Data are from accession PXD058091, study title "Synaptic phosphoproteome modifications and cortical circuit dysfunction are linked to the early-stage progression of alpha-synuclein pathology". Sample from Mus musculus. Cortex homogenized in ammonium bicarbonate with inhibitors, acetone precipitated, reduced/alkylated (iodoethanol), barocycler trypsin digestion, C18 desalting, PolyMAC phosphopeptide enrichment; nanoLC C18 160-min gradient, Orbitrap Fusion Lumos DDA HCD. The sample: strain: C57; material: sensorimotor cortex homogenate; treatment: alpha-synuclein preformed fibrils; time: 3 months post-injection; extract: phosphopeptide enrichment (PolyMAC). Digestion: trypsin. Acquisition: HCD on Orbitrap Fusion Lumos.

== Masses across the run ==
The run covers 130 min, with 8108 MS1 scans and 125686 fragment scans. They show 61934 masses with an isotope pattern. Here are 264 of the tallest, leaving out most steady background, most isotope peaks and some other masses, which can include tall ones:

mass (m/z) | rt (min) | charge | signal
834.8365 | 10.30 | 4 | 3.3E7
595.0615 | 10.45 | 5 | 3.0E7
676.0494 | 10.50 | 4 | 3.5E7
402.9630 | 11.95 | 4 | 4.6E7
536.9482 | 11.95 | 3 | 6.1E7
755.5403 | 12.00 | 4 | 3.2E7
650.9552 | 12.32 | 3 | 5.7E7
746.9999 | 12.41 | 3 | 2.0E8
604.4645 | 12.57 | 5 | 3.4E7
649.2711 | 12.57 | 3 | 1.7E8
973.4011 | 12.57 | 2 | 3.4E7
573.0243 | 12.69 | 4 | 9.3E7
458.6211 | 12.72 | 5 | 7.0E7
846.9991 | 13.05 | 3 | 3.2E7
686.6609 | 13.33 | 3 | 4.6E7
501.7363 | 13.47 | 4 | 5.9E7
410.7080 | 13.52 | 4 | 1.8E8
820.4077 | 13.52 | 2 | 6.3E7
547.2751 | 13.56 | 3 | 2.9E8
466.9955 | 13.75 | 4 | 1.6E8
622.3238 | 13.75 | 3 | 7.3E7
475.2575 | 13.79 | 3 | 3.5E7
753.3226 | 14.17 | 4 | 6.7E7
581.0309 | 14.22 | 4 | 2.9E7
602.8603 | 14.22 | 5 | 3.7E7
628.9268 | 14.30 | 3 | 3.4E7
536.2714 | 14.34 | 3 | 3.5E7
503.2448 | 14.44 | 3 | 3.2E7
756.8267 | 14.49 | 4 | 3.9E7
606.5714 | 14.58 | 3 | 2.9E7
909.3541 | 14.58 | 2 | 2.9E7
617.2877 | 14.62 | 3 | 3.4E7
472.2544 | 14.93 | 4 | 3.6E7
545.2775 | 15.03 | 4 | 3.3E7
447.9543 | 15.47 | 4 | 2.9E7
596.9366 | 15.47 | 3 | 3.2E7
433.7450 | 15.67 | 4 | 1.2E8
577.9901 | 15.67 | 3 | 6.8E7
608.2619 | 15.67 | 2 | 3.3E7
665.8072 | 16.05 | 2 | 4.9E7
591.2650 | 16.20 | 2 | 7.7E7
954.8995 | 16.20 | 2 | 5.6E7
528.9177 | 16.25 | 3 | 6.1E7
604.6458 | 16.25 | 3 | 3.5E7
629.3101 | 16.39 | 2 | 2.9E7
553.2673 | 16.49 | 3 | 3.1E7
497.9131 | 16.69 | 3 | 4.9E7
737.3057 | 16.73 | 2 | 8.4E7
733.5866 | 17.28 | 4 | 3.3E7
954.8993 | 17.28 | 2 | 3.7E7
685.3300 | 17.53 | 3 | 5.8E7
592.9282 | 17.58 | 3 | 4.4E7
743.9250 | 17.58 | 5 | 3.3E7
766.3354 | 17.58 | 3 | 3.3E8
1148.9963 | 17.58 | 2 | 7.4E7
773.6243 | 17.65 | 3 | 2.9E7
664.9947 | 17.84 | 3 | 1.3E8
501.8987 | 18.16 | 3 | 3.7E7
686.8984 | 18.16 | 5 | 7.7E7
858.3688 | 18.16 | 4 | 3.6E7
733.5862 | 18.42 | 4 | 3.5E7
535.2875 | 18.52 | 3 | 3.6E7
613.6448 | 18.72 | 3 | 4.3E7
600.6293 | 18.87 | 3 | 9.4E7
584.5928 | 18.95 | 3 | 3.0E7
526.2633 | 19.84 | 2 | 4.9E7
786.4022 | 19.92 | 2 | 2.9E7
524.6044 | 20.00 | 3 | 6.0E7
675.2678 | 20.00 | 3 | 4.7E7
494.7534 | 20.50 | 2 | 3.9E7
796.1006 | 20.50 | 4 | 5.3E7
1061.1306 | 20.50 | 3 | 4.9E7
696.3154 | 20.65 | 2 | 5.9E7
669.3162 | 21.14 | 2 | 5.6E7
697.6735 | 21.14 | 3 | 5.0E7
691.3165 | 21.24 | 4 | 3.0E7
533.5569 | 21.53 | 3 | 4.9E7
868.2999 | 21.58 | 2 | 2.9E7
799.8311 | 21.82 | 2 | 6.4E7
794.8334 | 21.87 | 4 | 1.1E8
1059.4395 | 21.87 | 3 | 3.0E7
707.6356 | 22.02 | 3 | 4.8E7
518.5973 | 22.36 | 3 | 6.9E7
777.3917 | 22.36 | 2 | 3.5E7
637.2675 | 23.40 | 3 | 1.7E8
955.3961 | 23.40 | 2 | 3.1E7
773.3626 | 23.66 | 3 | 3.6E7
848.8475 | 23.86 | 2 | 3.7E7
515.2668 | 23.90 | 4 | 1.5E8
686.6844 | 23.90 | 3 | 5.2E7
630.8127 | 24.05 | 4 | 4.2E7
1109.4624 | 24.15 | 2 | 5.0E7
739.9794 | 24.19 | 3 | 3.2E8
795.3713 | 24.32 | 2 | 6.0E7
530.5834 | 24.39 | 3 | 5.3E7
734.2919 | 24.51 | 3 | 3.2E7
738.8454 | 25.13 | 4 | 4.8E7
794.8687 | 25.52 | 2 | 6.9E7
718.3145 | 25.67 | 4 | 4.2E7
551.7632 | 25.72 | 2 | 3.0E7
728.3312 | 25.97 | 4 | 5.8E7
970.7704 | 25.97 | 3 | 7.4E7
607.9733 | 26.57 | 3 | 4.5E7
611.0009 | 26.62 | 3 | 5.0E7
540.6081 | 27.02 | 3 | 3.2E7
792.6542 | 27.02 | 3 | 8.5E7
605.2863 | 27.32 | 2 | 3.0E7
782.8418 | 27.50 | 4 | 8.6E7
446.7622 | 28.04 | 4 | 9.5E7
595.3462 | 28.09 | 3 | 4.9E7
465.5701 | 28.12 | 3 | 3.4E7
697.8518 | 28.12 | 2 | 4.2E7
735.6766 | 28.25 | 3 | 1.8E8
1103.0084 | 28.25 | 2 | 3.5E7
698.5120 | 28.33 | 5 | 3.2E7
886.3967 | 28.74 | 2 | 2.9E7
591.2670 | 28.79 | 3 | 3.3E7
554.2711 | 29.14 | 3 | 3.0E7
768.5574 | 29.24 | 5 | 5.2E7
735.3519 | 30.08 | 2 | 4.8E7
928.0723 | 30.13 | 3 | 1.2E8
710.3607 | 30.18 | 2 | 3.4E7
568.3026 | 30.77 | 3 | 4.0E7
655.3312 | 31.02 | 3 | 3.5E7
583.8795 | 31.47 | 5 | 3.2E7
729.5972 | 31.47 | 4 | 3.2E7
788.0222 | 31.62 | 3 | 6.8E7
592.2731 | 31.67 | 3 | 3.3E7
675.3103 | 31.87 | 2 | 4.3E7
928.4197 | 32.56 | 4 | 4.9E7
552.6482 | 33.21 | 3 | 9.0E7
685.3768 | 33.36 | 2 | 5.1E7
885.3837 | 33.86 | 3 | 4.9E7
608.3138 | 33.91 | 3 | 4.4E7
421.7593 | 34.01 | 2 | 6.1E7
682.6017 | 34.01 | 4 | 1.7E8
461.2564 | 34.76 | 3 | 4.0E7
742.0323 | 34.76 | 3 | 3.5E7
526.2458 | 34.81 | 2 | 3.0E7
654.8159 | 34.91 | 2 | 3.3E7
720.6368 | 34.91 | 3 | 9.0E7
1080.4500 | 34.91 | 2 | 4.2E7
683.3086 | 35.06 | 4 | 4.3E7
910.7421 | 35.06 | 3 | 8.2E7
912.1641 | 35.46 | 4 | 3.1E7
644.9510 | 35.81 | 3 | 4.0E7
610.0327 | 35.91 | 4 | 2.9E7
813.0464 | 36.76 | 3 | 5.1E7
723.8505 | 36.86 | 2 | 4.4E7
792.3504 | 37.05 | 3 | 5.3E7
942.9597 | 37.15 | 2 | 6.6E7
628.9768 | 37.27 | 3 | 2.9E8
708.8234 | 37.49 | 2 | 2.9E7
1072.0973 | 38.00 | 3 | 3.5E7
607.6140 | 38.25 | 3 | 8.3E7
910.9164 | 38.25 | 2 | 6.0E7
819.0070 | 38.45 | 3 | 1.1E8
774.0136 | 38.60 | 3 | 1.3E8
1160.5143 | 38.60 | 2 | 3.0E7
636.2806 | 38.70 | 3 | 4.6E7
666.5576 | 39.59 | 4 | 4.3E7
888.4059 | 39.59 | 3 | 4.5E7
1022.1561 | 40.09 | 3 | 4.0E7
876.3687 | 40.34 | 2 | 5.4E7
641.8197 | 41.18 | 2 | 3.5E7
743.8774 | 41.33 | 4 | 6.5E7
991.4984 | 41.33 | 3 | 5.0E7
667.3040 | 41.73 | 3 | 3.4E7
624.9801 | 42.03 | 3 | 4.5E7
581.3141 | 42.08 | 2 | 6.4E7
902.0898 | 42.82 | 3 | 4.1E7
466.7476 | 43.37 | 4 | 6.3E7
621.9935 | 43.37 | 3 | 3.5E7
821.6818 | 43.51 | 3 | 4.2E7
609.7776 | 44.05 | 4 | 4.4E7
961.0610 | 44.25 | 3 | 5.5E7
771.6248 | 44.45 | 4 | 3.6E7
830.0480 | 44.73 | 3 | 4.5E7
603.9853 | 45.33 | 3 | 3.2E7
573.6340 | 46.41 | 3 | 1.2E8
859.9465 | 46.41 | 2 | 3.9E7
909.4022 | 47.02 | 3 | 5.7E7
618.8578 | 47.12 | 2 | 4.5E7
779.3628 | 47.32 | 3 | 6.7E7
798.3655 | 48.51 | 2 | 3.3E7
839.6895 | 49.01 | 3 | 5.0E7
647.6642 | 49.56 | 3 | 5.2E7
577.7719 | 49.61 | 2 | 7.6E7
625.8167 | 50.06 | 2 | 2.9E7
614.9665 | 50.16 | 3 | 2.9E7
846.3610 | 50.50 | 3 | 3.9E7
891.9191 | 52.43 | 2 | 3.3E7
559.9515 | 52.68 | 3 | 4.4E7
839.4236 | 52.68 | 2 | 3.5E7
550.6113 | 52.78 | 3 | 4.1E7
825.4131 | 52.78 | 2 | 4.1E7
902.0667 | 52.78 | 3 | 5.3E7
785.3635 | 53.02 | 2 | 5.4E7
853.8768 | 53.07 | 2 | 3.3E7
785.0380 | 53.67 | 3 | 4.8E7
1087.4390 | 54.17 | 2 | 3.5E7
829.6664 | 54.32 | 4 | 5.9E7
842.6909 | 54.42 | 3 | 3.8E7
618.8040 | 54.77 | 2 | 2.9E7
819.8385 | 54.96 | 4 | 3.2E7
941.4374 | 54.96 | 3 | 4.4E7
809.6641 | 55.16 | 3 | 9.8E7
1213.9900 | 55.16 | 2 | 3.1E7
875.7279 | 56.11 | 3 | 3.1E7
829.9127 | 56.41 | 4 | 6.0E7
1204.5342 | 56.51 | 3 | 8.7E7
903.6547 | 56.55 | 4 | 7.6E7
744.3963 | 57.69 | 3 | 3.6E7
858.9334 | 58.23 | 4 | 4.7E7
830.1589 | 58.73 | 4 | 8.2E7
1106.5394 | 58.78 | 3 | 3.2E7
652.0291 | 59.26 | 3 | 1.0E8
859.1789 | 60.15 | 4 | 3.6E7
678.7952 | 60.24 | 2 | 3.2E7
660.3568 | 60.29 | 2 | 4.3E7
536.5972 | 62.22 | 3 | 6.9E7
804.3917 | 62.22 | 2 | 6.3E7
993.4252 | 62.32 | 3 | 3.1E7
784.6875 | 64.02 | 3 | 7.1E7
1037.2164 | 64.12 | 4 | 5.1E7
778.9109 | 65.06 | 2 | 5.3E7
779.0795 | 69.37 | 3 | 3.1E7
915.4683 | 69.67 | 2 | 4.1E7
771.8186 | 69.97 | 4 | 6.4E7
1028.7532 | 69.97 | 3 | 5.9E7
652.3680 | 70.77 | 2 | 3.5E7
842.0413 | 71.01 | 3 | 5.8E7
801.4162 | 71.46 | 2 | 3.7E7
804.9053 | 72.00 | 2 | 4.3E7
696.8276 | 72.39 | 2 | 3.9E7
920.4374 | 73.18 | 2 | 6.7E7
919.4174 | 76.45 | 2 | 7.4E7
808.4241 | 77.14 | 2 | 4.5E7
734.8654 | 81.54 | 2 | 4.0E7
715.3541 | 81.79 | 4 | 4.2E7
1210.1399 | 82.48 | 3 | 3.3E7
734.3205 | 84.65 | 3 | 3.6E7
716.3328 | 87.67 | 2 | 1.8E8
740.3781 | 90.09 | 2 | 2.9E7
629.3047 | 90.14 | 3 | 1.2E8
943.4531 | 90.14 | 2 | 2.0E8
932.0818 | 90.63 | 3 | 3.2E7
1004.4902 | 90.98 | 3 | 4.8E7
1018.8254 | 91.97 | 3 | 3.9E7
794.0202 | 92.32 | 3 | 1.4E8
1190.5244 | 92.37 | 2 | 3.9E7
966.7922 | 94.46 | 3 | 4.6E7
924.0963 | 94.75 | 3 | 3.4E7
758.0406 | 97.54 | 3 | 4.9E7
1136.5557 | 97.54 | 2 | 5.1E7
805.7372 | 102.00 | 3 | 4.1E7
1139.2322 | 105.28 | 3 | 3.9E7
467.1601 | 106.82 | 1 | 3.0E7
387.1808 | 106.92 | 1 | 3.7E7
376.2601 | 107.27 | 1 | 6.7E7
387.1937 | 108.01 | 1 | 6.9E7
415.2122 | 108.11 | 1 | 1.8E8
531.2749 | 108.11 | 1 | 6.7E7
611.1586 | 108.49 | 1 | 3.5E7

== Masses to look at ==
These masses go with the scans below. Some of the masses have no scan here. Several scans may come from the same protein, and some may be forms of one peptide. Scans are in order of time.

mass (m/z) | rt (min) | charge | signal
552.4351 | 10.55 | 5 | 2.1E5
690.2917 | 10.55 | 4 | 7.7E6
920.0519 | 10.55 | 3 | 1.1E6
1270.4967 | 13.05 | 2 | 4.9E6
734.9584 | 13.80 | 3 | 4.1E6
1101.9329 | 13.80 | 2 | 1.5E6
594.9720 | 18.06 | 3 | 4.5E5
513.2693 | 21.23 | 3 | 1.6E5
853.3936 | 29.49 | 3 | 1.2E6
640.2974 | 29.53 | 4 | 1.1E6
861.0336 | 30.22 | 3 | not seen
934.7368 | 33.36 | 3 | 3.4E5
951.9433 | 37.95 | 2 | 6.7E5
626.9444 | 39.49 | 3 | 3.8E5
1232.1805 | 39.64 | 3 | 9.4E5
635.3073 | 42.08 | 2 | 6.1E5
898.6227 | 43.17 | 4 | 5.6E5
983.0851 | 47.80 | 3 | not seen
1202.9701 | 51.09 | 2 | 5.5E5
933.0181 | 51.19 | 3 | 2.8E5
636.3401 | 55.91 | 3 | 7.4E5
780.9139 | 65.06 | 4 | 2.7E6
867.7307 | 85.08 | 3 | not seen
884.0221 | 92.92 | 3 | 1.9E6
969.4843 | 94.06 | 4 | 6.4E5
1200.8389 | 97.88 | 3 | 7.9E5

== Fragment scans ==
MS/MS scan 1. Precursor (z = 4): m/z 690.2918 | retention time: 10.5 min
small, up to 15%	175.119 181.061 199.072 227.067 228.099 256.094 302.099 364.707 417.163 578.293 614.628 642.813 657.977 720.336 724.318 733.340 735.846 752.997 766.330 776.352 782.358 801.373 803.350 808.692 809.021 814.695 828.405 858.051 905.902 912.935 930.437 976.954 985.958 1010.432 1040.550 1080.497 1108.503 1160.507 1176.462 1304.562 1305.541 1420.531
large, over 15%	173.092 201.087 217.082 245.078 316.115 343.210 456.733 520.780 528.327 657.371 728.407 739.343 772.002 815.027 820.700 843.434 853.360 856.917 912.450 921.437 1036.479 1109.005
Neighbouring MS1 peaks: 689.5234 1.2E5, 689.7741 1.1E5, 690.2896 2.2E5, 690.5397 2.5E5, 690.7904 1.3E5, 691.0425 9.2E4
Annotated peaks:
a2	173.092
y1	175.119
b2	201.087
int. ED-CO	217.082
int. ED-H2O	227.067
int. ED	245.078
int. DEG	302.099
b3	316.115
y3	343.210
y7²⁺	364.707
int. TEEG	417.163
y9-H3PO4²⁺	456.733
y10-H3PO4²⁺	520.780
y5	528.327
y11-H3PO4²⁺	578.293
y12-H3PO4²⁺	642.813
y6	657.371
y7	728.407
y14-H3PO4²⁺	735.846
y21³⁺	752.997
y22³⁺	772.002
y16-H3PO4²⁺	828.405
y8	843.434
y24³⁺	853.360
y17-H3PO4²⁺	856.917
y17²⁺	905.902
y9-H3PO4	912.450
y18-H3PO4²⁺	921.437
y19-H3PO4²⁺	985.958
y9	1010.432
y20-H3PO4²⁺	1036.479
y10-H3PO4	1040.550
y22-H3PO4²⁺	1108.503
y22-H3PO4²⁺ 13C	1109.005
Possible peptides:
* AEDEGSTEEGGKADEDKS[+79.9663]DAEGKPAR - 0.99
Protein: Transcription elongation factor A protein-like 5 (Tceal5, Q8CCT4)

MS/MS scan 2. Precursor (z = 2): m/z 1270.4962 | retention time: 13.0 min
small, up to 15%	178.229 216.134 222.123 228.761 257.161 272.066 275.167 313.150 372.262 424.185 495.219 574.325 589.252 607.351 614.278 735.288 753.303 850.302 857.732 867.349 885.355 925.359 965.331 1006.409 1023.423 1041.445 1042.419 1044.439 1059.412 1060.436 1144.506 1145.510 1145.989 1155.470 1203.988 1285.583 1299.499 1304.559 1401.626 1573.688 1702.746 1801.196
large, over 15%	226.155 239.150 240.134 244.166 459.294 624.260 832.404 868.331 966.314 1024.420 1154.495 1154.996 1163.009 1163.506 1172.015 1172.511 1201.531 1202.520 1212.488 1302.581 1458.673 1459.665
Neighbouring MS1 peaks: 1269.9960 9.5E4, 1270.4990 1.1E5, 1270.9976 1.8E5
Annotated peaks:
y2-H2O	226.155
b2-H2O	239.150
b2-NH3	240.134
y2	244.166
b2	257.161
y3	372.262
y4	459.294
y5	574.325
y7	832.404
b7-H2O	850.302
b8-H3PO4	885.355
b8-H2O	965.331
b8-NH3	966.314
b10-H3PO4	1041.445
y10-H3PO4	1144.506
y10-H3PO4 13C	1145.510
y11-H3PO4	1201.531
y11	1299.499
y12-H3PO4	1302.581
y13-H3PO4	1401.626
y14-H3PO4	1458.673
y14-H3PO4 13C	1459.665
y15-H3PO4	1573.688
y16-H3PO4	1702.746
Possible peptides:
* QKS[+79.9663]DAEEDGVTGS[+79.9663]QDEEDSKPK picked at isotope +1 - 0.98
Protein: Calnexin (Canx, P35564)

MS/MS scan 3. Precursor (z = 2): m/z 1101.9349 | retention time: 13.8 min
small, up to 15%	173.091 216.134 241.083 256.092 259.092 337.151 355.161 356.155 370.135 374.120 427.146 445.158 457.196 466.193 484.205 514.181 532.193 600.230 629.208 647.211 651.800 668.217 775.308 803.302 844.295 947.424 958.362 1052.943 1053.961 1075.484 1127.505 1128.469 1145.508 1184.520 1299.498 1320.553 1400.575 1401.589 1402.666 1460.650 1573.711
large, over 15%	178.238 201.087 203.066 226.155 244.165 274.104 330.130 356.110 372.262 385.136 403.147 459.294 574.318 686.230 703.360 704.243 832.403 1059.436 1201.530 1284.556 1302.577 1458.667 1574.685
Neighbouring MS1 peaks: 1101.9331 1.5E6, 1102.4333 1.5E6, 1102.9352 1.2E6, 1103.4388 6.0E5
Annotated peaks:
int. AE-CO	173.091
int. AE	201.087
b2	203.066
int. SK	216.134
y2-H2O	226.155
int. EE-H2O	241.083
y2	244.165
b3-H2O	256.092
int. EE	259.092
b3	274.104
int. AEE	330.130
int. EED-H2O	356.110
y3	372.262
int. EED	374.120
b4-H2O	385.136
b4	403.147
int. DAEE	445.158
y4	459.294
b5-H2O	514.181
b5	532.193
y5	574.318
b6-H2O	629.208
b6	647.211
y12-H3PO4²⁺	651.800
b7-H2O	686.230
y6	703.360
b7	704.243
a8	775.308
b8	803.302
y7	832.403
y8	947.424
p-H3PO4²⁺	1052.943
y9	1075.484
y11-H3PO4	1201.530
y11	1299.498
y12-H3PO4	1302.577
y12	1400.575
y12 13C	1401.589
y14-H3PO4	1458.667
y15-H3PO4	1573.711
Possible peptides:
* SDAEEDGVTGS[+79.9663]QDEEDSKPK - 0.99
Protein: Calnexin (Canx, P35564)

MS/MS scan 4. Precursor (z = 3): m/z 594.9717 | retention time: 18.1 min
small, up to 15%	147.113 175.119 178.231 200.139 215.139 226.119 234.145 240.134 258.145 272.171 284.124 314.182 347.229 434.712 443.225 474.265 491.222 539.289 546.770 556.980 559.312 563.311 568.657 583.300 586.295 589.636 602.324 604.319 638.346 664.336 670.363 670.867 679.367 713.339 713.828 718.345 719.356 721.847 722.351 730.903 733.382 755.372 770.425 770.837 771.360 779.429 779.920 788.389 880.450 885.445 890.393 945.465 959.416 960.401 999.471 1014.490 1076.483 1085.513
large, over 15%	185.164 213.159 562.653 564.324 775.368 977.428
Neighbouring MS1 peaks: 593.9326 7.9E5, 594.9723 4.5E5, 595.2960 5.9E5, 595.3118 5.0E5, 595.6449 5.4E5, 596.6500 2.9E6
Annotated peaks:
y1	147.113
y2-NH3	258.145
b3	314.182
y8-NH3²⁺	434.712
y8²⁺	443.225
y4	474.265
y5	602.324
b6-NH3	638.346
y7-NH3	771.360
y7	788.389
b9-H2O	880.450
y8	885.445
Possible peptides:
* QGKLEVEGGPGEQAQQK - 0.90
Protein: Transcription elongation factor A protein-like 5 (Tceal5, Q8CCT4)

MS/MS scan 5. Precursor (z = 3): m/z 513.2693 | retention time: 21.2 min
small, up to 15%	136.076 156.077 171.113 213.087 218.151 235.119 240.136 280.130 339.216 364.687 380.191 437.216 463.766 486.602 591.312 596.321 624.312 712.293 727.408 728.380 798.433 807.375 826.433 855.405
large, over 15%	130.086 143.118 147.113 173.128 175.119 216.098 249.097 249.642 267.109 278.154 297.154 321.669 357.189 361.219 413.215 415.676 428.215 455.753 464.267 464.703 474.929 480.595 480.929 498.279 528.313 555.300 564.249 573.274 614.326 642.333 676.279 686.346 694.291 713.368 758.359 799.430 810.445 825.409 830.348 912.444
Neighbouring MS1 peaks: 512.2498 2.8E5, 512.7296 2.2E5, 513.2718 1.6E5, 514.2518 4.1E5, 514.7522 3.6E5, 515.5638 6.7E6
Annotated peaks: no assignments
Possible peptides: unidentified

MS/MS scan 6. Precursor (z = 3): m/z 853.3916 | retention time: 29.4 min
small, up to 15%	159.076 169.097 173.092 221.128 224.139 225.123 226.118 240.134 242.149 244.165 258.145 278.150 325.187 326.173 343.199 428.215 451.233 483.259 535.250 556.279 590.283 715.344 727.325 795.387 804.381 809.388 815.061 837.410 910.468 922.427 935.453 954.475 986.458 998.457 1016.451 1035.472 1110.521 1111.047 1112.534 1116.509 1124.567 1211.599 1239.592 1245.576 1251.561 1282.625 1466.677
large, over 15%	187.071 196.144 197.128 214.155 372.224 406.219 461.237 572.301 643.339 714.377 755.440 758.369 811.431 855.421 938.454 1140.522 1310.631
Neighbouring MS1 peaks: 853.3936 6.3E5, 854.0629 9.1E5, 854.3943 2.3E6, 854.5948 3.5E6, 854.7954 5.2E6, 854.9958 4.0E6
Annotated peaks:
a2	214.155
b2-H2O	224.139
b2-NH3	225.123
b2	242.149
y2-H2O	258.145
b3-H2O	325.187
b3-NH3	326.173
b3	343.199
y8²⁺	428.215
y4	461.237
y5	590.283
y7	758.369
y8-H2O	837.410
y8	855.421
y18-H3PO4²⁺	935.453
y9-H3PO4	938.454
y11	1251.561
y12-H3PO4	1282.625
Possible peptides:
* QLTFTAEDSGKESKT[+79.9663]PPAEGQEK - 0.85
* QLTFTAEDSGKES[+79.9663]KTPPAEGQEK - 0.05
Protein: Translin-associated protein X (Tsnax, Q9QZE7)

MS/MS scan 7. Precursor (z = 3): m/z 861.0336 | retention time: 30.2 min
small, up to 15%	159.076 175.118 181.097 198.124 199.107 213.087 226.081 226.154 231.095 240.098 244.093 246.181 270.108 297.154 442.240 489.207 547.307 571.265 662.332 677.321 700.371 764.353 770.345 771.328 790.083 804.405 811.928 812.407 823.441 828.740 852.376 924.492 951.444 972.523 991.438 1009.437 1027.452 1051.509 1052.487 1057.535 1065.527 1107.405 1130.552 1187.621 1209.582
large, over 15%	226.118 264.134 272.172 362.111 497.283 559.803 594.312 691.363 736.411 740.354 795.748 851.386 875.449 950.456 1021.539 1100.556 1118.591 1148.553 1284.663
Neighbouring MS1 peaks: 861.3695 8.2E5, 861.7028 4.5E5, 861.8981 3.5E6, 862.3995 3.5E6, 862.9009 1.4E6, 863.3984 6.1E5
Annotated peaks:
y1	175.118
b2-H2O	240.098
y6	677.321
y7	764.353
b7-NH3	771.328
y8	851.386
y9	950.456
y10	1051.509
y11-H2O	1130.552
y11	1148.553
Possible peptides:
* EQGTESRSS[+79.9663]T[+79.9663]PLPTVSSSAENTR - 0.15
* EQGTES[+79.9663]RSST[+79.9663]PLPTVSSSAENTR - 0.10
* EQGT[+79.9663]ESRSST[+79.9663]PLPTVSSSAENTR - 0.10
* EQGTES[+79.9663]RSS[+79.9663]TPLPTVSSSAENTR - 0.10
Protein: Lamina-associated polypeptide 2, isoforms beta/delta/epsilon/gamma (Tmpo, Q61029), if the peptide is right

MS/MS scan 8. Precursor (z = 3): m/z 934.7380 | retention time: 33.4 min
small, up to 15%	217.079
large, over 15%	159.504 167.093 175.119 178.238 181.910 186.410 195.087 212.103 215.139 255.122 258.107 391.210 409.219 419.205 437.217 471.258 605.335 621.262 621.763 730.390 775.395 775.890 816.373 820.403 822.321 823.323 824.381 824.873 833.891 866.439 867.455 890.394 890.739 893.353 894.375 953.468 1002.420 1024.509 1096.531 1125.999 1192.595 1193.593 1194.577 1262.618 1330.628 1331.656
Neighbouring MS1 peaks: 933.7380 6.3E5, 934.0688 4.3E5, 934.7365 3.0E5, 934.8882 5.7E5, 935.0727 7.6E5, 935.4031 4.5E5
Annotated peaks:
y1	175.119
int. GPG	212.103
a2	215.139
int. GEA	258.107
a4	409.219
b4-H2O	419.205
b4	437.217
y5	605.335
b13-H2O²⁺	621.262
b13-H2O²⁺ 13C	621.763
b8-H2O	822.321
y8	866.439
b9-H2O	893.353
y9	953.468
y10	1024.509
y12	1192.595
y12 13C	1193.593
Possible peptides:
* ELGHC[+57.0215]GGEAHGPGPSS[+79.9663]PAASSSSPYLGR - 0.75
* ELGHC[+57.0215]GGEAHGPGPS[+79.9663]SPAASSSSPYLGR - 0.15
Protein: Serine/threonine-protein kinase LMTK2 (Lmtk2, Q3TYD6)

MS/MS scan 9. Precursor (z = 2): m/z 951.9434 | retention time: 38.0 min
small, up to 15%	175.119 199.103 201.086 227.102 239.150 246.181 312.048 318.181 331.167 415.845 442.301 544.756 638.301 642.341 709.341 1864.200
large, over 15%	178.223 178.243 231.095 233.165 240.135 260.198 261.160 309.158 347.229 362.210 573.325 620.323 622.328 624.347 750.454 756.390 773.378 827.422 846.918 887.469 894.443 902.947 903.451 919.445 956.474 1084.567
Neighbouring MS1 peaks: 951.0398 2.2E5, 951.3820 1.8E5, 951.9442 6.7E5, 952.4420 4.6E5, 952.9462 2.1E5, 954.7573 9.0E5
Annotated peaks:
a2	233.165
y2	260.198
b2	261.160
y3	347.229
b3	362.210
y5	573.325
y6-H3PO4	642.341
y7-H3PO4	756.390
y8-H3PO4	827.422
p-H3PO4²⁺	902.947
y9-H3PO4	956.474
y10-H3PO4	1084.567
Possible peptides:
* LFTETEKEANS[+79.9663]PESLK - 0.99
Protein: Synaptotagmin-4 (Syt4, P40749)

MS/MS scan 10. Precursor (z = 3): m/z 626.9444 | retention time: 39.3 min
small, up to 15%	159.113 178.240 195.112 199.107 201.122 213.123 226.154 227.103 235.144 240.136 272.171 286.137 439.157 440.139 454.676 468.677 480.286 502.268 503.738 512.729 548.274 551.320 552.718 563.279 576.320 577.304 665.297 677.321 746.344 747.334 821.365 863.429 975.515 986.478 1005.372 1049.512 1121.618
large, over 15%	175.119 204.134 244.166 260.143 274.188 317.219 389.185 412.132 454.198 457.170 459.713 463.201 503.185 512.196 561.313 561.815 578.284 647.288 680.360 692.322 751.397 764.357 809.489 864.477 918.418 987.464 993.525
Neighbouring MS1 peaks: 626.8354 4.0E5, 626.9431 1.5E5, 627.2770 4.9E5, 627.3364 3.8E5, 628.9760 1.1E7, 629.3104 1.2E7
Annotated peaks:
y1	175.119
y3²⁺	195.112
y2	274.188
y8²⁺	459.713
y5	563.279
y6	692.322
b8-H3PO4	764.357
y7	821.365
b9-H3PO4	863.429
y8	918.418
Possible peptides:
* GQS[+79.9663]PPESVVPEESSDVR - 0.70
* GQSPPES[+79.9663]VVPEESSDVR - 0.30
Protein: Serine/threonine-protein kinase LMTK2 (Lmtk2, Q3TYD6)
Probably co-isolated: MKEIAEAYLGK [z=2] - y2 204.134, b2 260.143, y3 317.219, b3 389.185, y4 480.286, b4 502.268, y5 551.320, y6 680.360, y7 751.397, y9 993.525, y10 1121.618

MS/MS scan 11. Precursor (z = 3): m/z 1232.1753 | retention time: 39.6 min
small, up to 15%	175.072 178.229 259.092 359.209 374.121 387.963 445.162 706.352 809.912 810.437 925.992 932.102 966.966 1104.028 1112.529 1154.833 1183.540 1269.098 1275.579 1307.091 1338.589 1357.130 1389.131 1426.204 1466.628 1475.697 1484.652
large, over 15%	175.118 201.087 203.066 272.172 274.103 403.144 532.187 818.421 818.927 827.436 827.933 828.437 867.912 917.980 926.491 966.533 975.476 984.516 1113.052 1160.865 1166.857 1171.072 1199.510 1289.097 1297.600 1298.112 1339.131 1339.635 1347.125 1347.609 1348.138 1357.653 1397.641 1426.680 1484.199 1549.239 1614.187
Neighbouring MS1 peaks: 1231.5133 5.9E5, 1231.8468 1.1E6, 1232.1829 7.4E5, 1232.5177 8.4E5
Annotated peaks:
a2	175.072
y1	175.118
b2	203.066
y2	272.172
b3	274.103
int. EED	374.121
b4	403.144
b5	532.187
y14-H3PO4²⁺	818.421
y14-H3PO4²⁺ 13C	818.927
y16-H3PO4²⁺	925.992
y16-H3PO4²⁺ 13C	926.491
y8-H3PO4	966.533
y19-H3PO4²⁺	1112.529
Possible peptides:
* SDAEEDGVT[+79.9663]GSQDEEDSKPKAEEDEILNRS[+79.9663]PR picked at isotope +2 - 0.45
* SDAEEDGVTGS[+79.9663]QDEEDSKPKAEEDEILNRS[+79.9663]PR picked at isotope +2 - 0.45
Protein: Calnexin (Canx, P35564)

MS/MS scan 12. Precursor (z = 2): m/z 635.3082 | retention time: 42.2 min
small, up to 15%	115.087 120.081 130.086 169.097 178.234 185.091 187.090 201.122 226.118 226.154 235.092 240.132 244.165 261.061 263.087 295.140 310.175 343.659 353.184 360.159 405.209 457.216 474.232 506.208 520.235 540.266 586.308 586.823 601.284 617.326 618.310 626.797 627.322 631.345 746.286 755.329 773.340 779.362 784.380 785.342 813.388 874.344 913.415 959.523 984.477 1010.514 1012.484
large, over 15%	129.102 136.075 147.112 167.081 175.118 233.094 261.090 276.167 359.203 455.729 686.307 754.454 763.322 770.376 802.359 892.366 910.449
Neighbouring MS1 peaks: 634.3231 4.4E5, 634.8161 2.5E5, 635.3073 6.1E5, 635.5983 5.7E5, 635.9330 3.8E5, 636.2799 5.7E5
Annotated peaks:
y1-H2O	129.102
y1-NH3	130.086
immonium Y	136.075
y1	147.112
a2	233.094
b2	261.090
y2	310.175
b3	360.159
y8²⁺	455.729
b4	457.216
y4	540.266
int. PSSVTE	601.284
p-NH3²⁺	626.797
y7	813.388
y8	910.449
Possible peptides:
* MEVPSSVTEYK - 0.99
Protein: Mannose-6-phosphate isomerase (Mpi, Q924M7)

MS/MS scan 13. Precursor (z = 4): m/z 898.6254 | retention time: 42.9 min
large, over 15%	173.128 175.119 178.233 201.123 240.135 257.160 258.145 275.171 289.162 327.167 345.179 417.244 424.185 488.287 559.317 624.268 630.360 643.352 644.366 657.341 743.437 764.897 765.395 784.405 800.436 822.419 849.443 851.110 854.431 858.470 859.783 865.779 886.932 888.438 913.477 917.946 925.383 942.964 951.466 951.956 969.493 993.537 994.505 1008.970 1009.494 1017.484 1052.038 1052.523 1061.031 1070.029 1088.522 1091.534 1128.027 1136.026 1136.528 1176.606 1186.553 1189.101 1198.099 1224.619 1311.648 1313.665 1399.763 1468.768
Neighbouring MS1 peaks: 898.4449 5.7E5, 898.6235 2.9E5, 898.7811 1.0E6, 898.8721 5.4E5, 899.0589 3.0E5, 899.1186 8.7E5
Annotated peaks:
y1	175.119
b2	240.135
int. GVT	258.145
y2	289.162
b4-H3PO4	424.185
b6-H3PO4	624.268
y5	644.366
y11²⁺	657.341
y13²⁺	764.897
y13²⁺ 13C	765.395
y14²⁺	822.419
y15²⁺	886.932
y7	888.438
y16²⁺	951.466
y17²⁺	1008.970
y8	1017.484
y9	1088.522
y20-H3PO4²⁺	1136.026
y20-H3PO4²⁺ 13C	1136.528
y21-H3PO4²⁺	1186.553
y11	1313.665
Possible peptides:
* [-17.0265]-QKS[+79.9663]DAEEDGVTGS[+79.9663]QDEEDSKPKAEEDEILNR - 0.75
* [-17.0265]-QKS[+79.9663]DAEEDGVT[+79.9663]GSQDEEDSKPKAEEDEILNR - 0.10
Protein: Calnexin (Canx, P35564)

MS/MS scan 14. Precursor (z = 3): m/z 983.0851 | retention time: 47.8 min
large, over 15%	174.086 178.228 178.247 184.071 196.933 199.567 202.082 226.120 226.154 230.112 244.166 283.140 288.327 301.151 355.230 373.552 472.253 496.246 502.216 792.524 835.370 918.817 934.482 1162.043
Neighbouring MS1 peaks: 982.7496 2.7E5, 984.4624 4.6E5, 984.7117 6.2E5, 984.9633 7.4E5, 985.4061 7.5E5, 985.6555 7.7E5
Annotated peaks:
a2	174.086
b2-H2O	184.071
b2	202.082
y2-H2O	226.154
y2	244.166
b3-H2O	283.140
b3	301.151
y7	792.524
Possible peptides:
* NSVQS[+79.9663]GES[+79.9663]DSDEEEESREPPIKLPK picked at isotope +1 - 0.15
* NSVQSGES[+79.9663]DS[+79.9663]DEEEESREPPIKLPK picked at isotope +1 - 0.15
* NSVQS[+79.9663]GESDS[+79.9663]DEEEESREPPIKLPK picked at isotope +1 - 0.10
* NSVQSGES[+79.9663]DSDEEEES[+79.9663]REPPIKLPK picked at isotope +1 - 0.05
Protein: E3 ubiquitin-protein ligase MYCBP2 (Mycbp2, Q7TPH6), if the peptide is right

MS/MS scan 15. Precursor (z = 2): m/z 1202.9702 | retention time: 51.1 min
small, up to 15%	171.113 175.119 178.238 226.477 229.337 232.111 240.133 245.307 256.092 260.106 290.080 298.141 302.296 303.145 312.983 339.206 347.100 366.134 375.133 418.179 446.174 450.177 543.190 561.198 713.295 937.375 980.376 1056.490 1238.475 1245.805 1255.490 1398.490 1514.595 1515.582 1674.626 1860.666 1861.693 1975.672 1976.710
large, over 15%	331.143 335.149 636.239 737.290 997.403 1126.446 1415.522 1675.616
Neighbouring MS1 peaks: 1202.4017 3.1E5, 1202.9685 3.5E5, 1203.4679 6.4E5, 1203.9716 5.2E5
Annotated peaks:
b2	171.113
y1	175.119
int. C[+57.0215]V-CO	232.111
int. C[+57.0215]V	260.106
int. EC[+57.0215]	290.080
a3	303.145
b3	331.143
y2	335.149
int. GEC[+57.0215]	347.100
int. C[+57.0215]VD	375.133
y3	450.177
y5	636.239
b7-H2O	713.295
y6	737.290
y8-NH3	980.376
y8	997.403
y9	1126.446
y10	1255.490
y11-NH3	1398.490
y11	1415.522
y12	1514.595
y13	1674.626
y13 13C	1675.616
y15	1860.666
Possible peptides:
* GLC[+57.0215]VDGEC[+57.0215]VC[+57.0215]EEPYTGEDC[+57.0215]R - 0.90
Protein: Tenascin-R (Tnr, Q8BYI9)

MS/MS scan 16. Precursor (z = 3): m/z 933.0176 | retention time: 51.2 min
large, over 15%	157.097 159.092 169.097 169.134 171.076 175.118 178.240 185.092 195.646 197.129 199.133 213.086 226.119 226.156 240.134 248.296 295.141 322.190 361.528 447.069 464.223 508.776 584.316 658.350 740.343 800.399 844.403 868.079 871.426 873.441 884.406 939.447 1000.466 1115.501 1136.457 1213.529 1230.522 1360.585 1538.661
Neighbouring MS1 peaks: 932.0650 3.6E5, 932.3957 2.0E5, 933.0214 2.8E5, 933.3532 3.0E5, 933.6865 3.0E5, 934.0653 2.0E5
Annotated peaks:
a2	157.097
y1	175.118
b2	185.092
b3-H2O	295.141
y2	322.190
y4	584.316
y6	800.399
y7	871.426
y8	1000.466
y9	1115.501
y10	1230.522
Possible peptides:
* SPQGSS[+79.9663]ES[+79.9663]TSSDKEDDEATDYVFR - 0.10
* SPQGSS[+79.9663]ESTS[+79.9663]SDKEDDEATDYVFR - 0.05
* SPQGSSES[+79.9663]TS[+79.9663]SDKEDDEATDYVFR - 0.05
* SPQGS[+79.9663]SES[+79.9663]TSSDKEDDEATDYVFR - 0.05
Protein: Small G protein signaling modulator 1 (Sgsm1, Q8BPQ7), if the peptide is right

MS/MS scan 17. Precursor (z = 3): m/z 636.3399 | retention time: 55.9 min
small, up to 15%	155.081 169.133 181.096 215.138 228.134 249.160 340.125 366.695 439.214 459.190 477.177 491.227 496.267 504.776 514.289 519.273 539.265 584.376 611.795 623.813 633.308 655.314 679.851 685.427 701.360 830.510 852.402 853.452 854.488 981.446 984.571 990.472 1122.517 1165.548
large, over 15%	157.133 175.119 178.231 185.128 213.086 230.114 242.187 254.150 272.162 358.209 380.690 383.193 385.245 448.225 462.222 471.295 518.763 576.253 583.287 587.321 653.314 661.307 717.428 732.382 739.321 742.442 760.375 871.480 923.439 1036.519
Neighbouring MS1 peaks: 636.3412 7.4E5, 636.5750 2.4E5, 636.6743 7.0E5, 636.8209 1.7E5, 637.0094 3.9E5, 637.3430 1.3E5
Annotated peaks:
y7²⁺	462.222
y8²⁺	518.763
b11²⁺	583.287
b9	871.480
y7	923.439
b10	984.571
y8	1036.519
Possible peptides:
* SAMRAVAALLT[+79.9663]NPEVRK - 0.50
Protein: Cullin-associated NEDD8-dissociated protein 2 (Cand2, Q6ZQ73), if the peptide is right

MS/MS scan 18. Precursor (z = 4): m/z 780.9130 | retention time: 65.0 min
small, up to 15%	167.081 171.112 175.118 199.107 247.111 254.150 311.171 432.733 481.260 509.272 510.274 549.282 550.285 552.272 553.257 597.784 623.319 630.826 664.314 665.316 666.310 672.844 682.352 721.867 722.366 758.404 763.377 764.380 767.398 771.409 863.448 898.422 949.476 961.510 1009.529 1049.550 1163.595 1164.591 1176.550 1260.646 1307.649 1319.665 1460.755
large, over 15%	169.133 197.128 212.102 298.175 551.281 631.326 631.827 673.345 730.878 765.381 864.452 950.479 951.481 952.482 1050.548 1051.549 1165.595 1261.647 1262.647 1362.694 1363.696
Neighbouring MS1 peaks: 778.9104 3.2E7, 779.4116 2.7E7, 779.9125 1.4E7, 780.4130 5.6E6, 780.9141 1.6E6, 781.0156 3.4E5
Annotated peaks: no assignments
Possible peptides: unknown

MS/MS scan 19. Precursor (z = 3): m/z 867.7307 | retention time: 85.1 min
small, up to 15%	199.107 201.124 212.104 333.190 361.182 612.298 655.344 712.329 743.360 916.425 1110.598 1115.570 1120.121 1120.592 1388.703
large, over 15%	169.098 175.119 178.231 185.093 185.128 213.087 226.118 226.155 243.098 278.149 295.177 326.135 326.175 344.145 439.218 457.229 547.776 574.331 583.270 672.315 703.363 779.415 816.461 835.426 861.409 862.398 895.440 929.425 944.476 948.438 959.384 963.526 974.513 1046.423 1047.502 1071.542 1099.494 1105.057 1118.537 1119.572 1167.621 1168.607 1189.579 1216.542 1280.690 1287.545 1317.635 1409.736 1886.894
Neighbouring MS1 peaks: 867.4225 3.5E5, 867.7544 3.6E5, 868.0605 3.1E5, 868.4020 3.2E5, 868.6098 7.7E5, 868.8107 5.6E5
Annotated peaks:
y1	175.119
b2	243.098
b3-H2O	326.135
y3	333.190
b3	344.145
b4-H2O	439.218
b4	457.229
b6-H2O	583.270
y9-H3PO4	861.409
y10-H3PO4	948.438
y9	959.384
y10	1046.423
y11-H3PO4	1047.502
y12-H3PO4	1118.537
y13-H3PO4	1189.579
y15-H3PO4	1317.635
Possible peptides:
* [+42.0106]-AETLSGLGDASAAGAAAVSSAAS[+79.9663]ETGTR - 0.70
* [+42.0106]-AETLSGLGDASAAGAAAVSS[+79.9663]AASETGTR - 0.15
Protein: Scaffold attachment factor B1 (Safb, D3YXK2)

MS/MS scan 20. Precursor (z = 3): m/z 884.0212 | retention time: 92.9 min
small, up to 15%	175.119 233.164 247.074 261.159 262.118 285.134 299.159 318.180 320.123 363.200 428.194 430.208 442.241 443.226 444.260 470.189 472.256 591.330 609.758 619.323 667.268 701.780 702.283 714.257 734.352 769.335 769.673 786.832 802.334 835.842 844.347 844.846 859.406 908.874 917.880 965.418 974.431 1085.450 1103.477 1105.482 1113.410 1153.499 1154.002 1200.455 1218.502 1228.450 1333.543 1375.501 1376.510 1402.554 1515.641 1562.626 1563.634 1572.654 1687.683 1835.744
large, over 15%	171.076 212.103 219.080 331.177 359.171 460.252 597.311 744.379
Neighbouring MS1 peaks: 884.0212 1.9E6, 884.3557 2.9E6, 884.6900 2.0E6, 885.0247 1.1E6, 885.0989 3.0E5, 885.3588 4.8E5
Annotated peaks:
y1	175.119
int. PGG	212.103
a2	219.080
int. FL-CO	233.164
b2	247.074
int. FL	261.159
int. GGF	262.118
int. FH	285.134
y5²⁺	299.159
int. GFL	318.180
int. FDG	320.123
int. PGGF	359.171
y3	363.200
y7²⁺	430.208
y4-H2O	442.241
y4-NH3	443.226
y4	460.252
int. PGGFL	472.256
y5	597.311
y10²⁺	609.758
int. PGGFLF	619.323
y11²⁺	667.268
y12-H3PO4²⁺	701.780
y12-H3PO4²⁺ 13C	702.283
y6	744.379
y14-H3PO4²⁺	786.832
y15-H3PO4²⁺	844.347
y15-H3PO4²⁺ 13C	844.846
y7	859.406
y16-H3PO4²⁺	917.880
y8	974.431
y9	1103.477
y21-H3PO4²⁺	1153.499
y21-H3PO4²⁺ 13C	1154.002
y10	1218.502
y12-H3PO4	1402.554
y13-H3PO4	1515.641
y14-H3PO4	1572.654
y15-H3PO4	1687.683
Possible peptides:
* DMPGGFLFDGLS[+79.9663]DDEDDFHPSTR - 0.99
Protein: Ubiquitin-like protein 7 (Ubl7, Q91W67)

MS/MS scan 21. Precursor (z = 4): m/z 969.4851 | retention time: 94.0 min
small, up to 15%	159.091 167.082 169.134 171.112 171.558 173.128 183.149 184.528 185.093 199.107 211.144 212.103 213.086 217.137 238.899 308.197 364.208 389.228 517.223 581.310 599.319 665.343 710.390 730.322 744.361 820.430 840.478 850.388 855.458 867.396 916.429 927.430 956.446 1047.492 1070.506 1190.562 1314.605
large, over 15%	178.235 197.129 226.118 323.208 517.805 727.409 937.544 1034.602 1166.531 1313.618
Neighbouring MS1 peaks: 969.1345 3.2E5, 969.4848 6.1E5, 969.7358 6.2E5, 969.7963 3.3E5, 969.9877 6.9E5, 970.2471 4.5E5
Annotated peaks:
int. SP-H2O	167.082
int. LG	171.112
int. PL-CO	183.149
int. SP	185.093
int. PT	199.107
int. PL	211.144
int. PGA	226.118
int. PPL	308.197
int. PPK	323.208
y8²⁺	364.208
y11²⁺	517.805
y8-NH3	710.390
y8	727.409
b8	867.396
y10	937.544
y11	1034.602
Possible peptides:
* FTSSQTQSPTPPKPPS[+79.9663]PSFELGLSNFPPLPGAAGNLK picked at isotope +1 - 0.20
* FTSSQTQSPT[+79.9663]PPKPPSPSFELGLSNFPPLPGAAGNLK picked at isotope +1 - 0.15
* FTSSQTQS[+79.9663]PTPPKPPSPSFELGLSNFPPLPGAAGNLK picked at isotope +1 - 0.05
* FTSSQTQSPTPPKPPSPSFELGLS[+79.9663]NFPPLPGAAGNLK picked at isotope +1 - 0.05
Protein: La-related protein 4B (Larp4b, Q6A0A2), if the peptide is right

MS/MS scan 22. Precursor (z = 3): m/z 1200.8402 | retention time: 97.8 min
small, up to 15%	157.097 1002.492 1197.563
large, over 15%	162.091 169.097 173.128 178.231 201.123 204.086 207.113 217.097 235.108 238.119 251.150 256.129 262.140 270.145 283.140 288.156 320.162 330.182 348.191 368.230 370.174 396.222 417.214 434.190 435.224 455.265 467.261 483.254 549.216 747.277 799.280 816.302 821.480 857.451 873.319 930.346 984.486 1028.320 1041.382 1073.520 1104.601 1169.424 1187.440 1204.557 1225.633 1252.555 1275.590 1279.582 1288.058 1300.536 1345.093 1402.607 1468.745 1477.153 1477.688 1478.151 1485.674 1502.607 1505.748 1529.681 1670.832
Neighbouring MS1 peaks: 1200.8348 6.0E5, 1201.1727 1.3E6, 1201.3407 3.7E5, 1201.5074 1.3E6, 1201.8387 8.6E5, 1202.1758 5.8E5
Annotated peaks:
a2	207.113
b2-H2O	217.097
b2	235.108
int. SPA-H2O	238.119
int. SPA	256.129
y2	262.140
int. SIS-H2O	270.145
int. PAN	283.140
int. SIS	288.156
b3-H2O	330.182
b3	348.191
int. SPAN	370.174
int. PANI	396.222
b4-H2O	417.214
y4	434.190
b4	435.224
int. PANIA	467.261
y5	549.216
y7-H3PO4	747.277
y10-H3PO4	1028.320
Possible peptides:
* FSISPANIASFSLTHLTDSDIEQGGS[+79.9663]S[+79.9663]EDGDKD - 0.85
Protein: Serine/threonine-protein kinase LMTK2 (Lmtk2, Q3TYD6)

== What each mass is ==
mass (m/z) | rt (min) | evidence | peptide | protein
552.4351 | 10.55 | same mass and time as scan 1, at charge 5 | AEDEGSTEEGGKADEDKS[+79.9663]DAEGKPAR | Tceal5
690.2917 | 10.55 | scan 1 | AEDEGSTEEGGKADEDKS[+79.9663]DAEGKPAR | Tceal5
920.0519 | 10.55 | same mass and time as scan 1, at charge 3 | AEDEGSTEEGGKADEDKS[+79.9663]DAEGKPAR | Tceal5
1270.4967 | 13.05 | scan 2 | QKS[+79.9663]DAEEDGVTGS[+79.9663]QDEEDSKPK picked at isotope +1 | Canx
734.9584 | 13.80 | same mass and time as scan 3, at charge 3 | SDAEEDGVTGS[+79.9663]QDEEDSKPK | Canx
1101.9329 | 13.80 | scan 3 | SDAEEDGVTGS[+79.9663]QDEEDSKPK | Canx
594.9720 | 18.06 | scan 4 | QGKLEVEGGPGEQAQQK | Tceal5
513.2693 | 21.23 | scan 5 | unknown | -
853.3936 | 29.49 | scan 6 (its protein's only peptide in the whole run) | QLTFTAEDSGKESKT[+79.9663]PPAEGQEK (site uncertain) | Tsnax (rests on one peptide)
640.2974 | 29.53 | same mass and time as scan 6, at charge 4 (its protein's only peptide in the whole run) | QLTFTAEDSGKESKT[+79.9663]PPAEGQEK (site uncertain) | Tsnax (rests on one peptide)
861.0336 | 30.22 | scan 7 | EQGTESRSS[+79.9663]T[+79.9663]PLPTVSSSAENTR (only a guess) | Tmpo, if the peptide is right
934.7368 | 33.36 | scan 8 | ELGHC[+57.0215]GGEAHGPGPSS[+79.9663]PAASSSSPYLGR (site uncertain) | Lmtk2
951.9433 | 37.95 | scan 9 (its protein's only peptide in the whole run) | LFTETEKEANS[+79.9663]PESLK | Syt4 (rests on one peptide)
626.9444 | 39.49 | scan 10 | GQS[+79.9663]PPESVVPEESSDVR (site uncertain) | Lmtk2
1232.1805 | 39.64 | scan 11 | SDAEEDGVT[+79.9663]GSQDEEDSKPKAEEDEILNRS[+79.9663]PR picked at isotope +2 (site uncertain) | Canx
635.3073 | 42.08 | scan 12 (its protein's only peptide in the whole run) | MEVPSSVTEYK | Mpi (rests on one peptide)
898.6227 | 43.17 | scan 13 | [-17.0265]-QKS[+79.9663]DAEEDGVTGS[+79.9663]QDEEDSKPKAEEDEILNR (site uncertain) | Canx
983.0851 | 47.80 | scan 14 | NSVQS[+79.9663]GES[+79.9663]DSDEEEESREPPIKLPK picked at isotope +1 (only a guess) | Mycbp2, if the peptide is right
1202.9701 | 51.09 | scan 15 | GLC[+57.0215]VDGEC[+57.0215]VC[+57.0215]EEPYTGEDC[+57.0215]R | Tnr
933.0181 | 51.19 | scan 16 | SPQGSS[+79.9663]ES[+79.9663]TSSDKEDDEATDYVFR (only a guess) | Sgsm1, if the peptide is right
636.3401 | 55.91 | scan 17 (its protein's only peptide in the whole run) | SAMRAVAALLT[+79.9663]NPEVRK (uncertain) | Cand2, if the peptide is right (rests on one peptide)
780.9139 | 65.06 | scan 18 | unknown | -
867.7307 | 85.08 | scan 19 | [+42.0106]-AETLSGLGDASAAGAAAVSSAAS[+79.9663]ETGTR (site uncertain) | Safb
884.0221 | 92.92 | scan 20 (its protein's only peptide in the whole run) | DMPGGFLFDGLS[+79.9663]DDEDDFHPSTR | Ubl7 (rests on one peptide)
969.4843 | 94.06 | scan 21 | FTSSQTQSPTPPKPPS[+79.9663]PSFELGLSNFPPLPGAAGNLK picked at isotope +1 (only a guess) | Larp4b, if the peptide is right
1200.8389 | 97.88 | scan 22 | FSISPANIASFSLTHLTDSDIEQGGS[+79.9663]S[+79.9663]EDGDKD | Lmtk2

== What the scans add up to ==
- Scans 1 and 4: 2 peptides of Transcription elongation factor A protein-like 5 (Tceal5, Q8CCT4). These scans cover residues 18-60 of its 200 residues.
- Scans 2, 3, 11 and 13: 4 peptides of Calnexin (Canx, P35564). These scans cover residues 551-584 of its 591 residues.
- Scans 8, 10 and 22: 3 peptides of Serine/threonine-protein kinase LMTK2 (Lmtk2, Q3TYD6). These scans cover residues 1102-1118, 1344-1371 and 1439-1471 of its 1471 residues.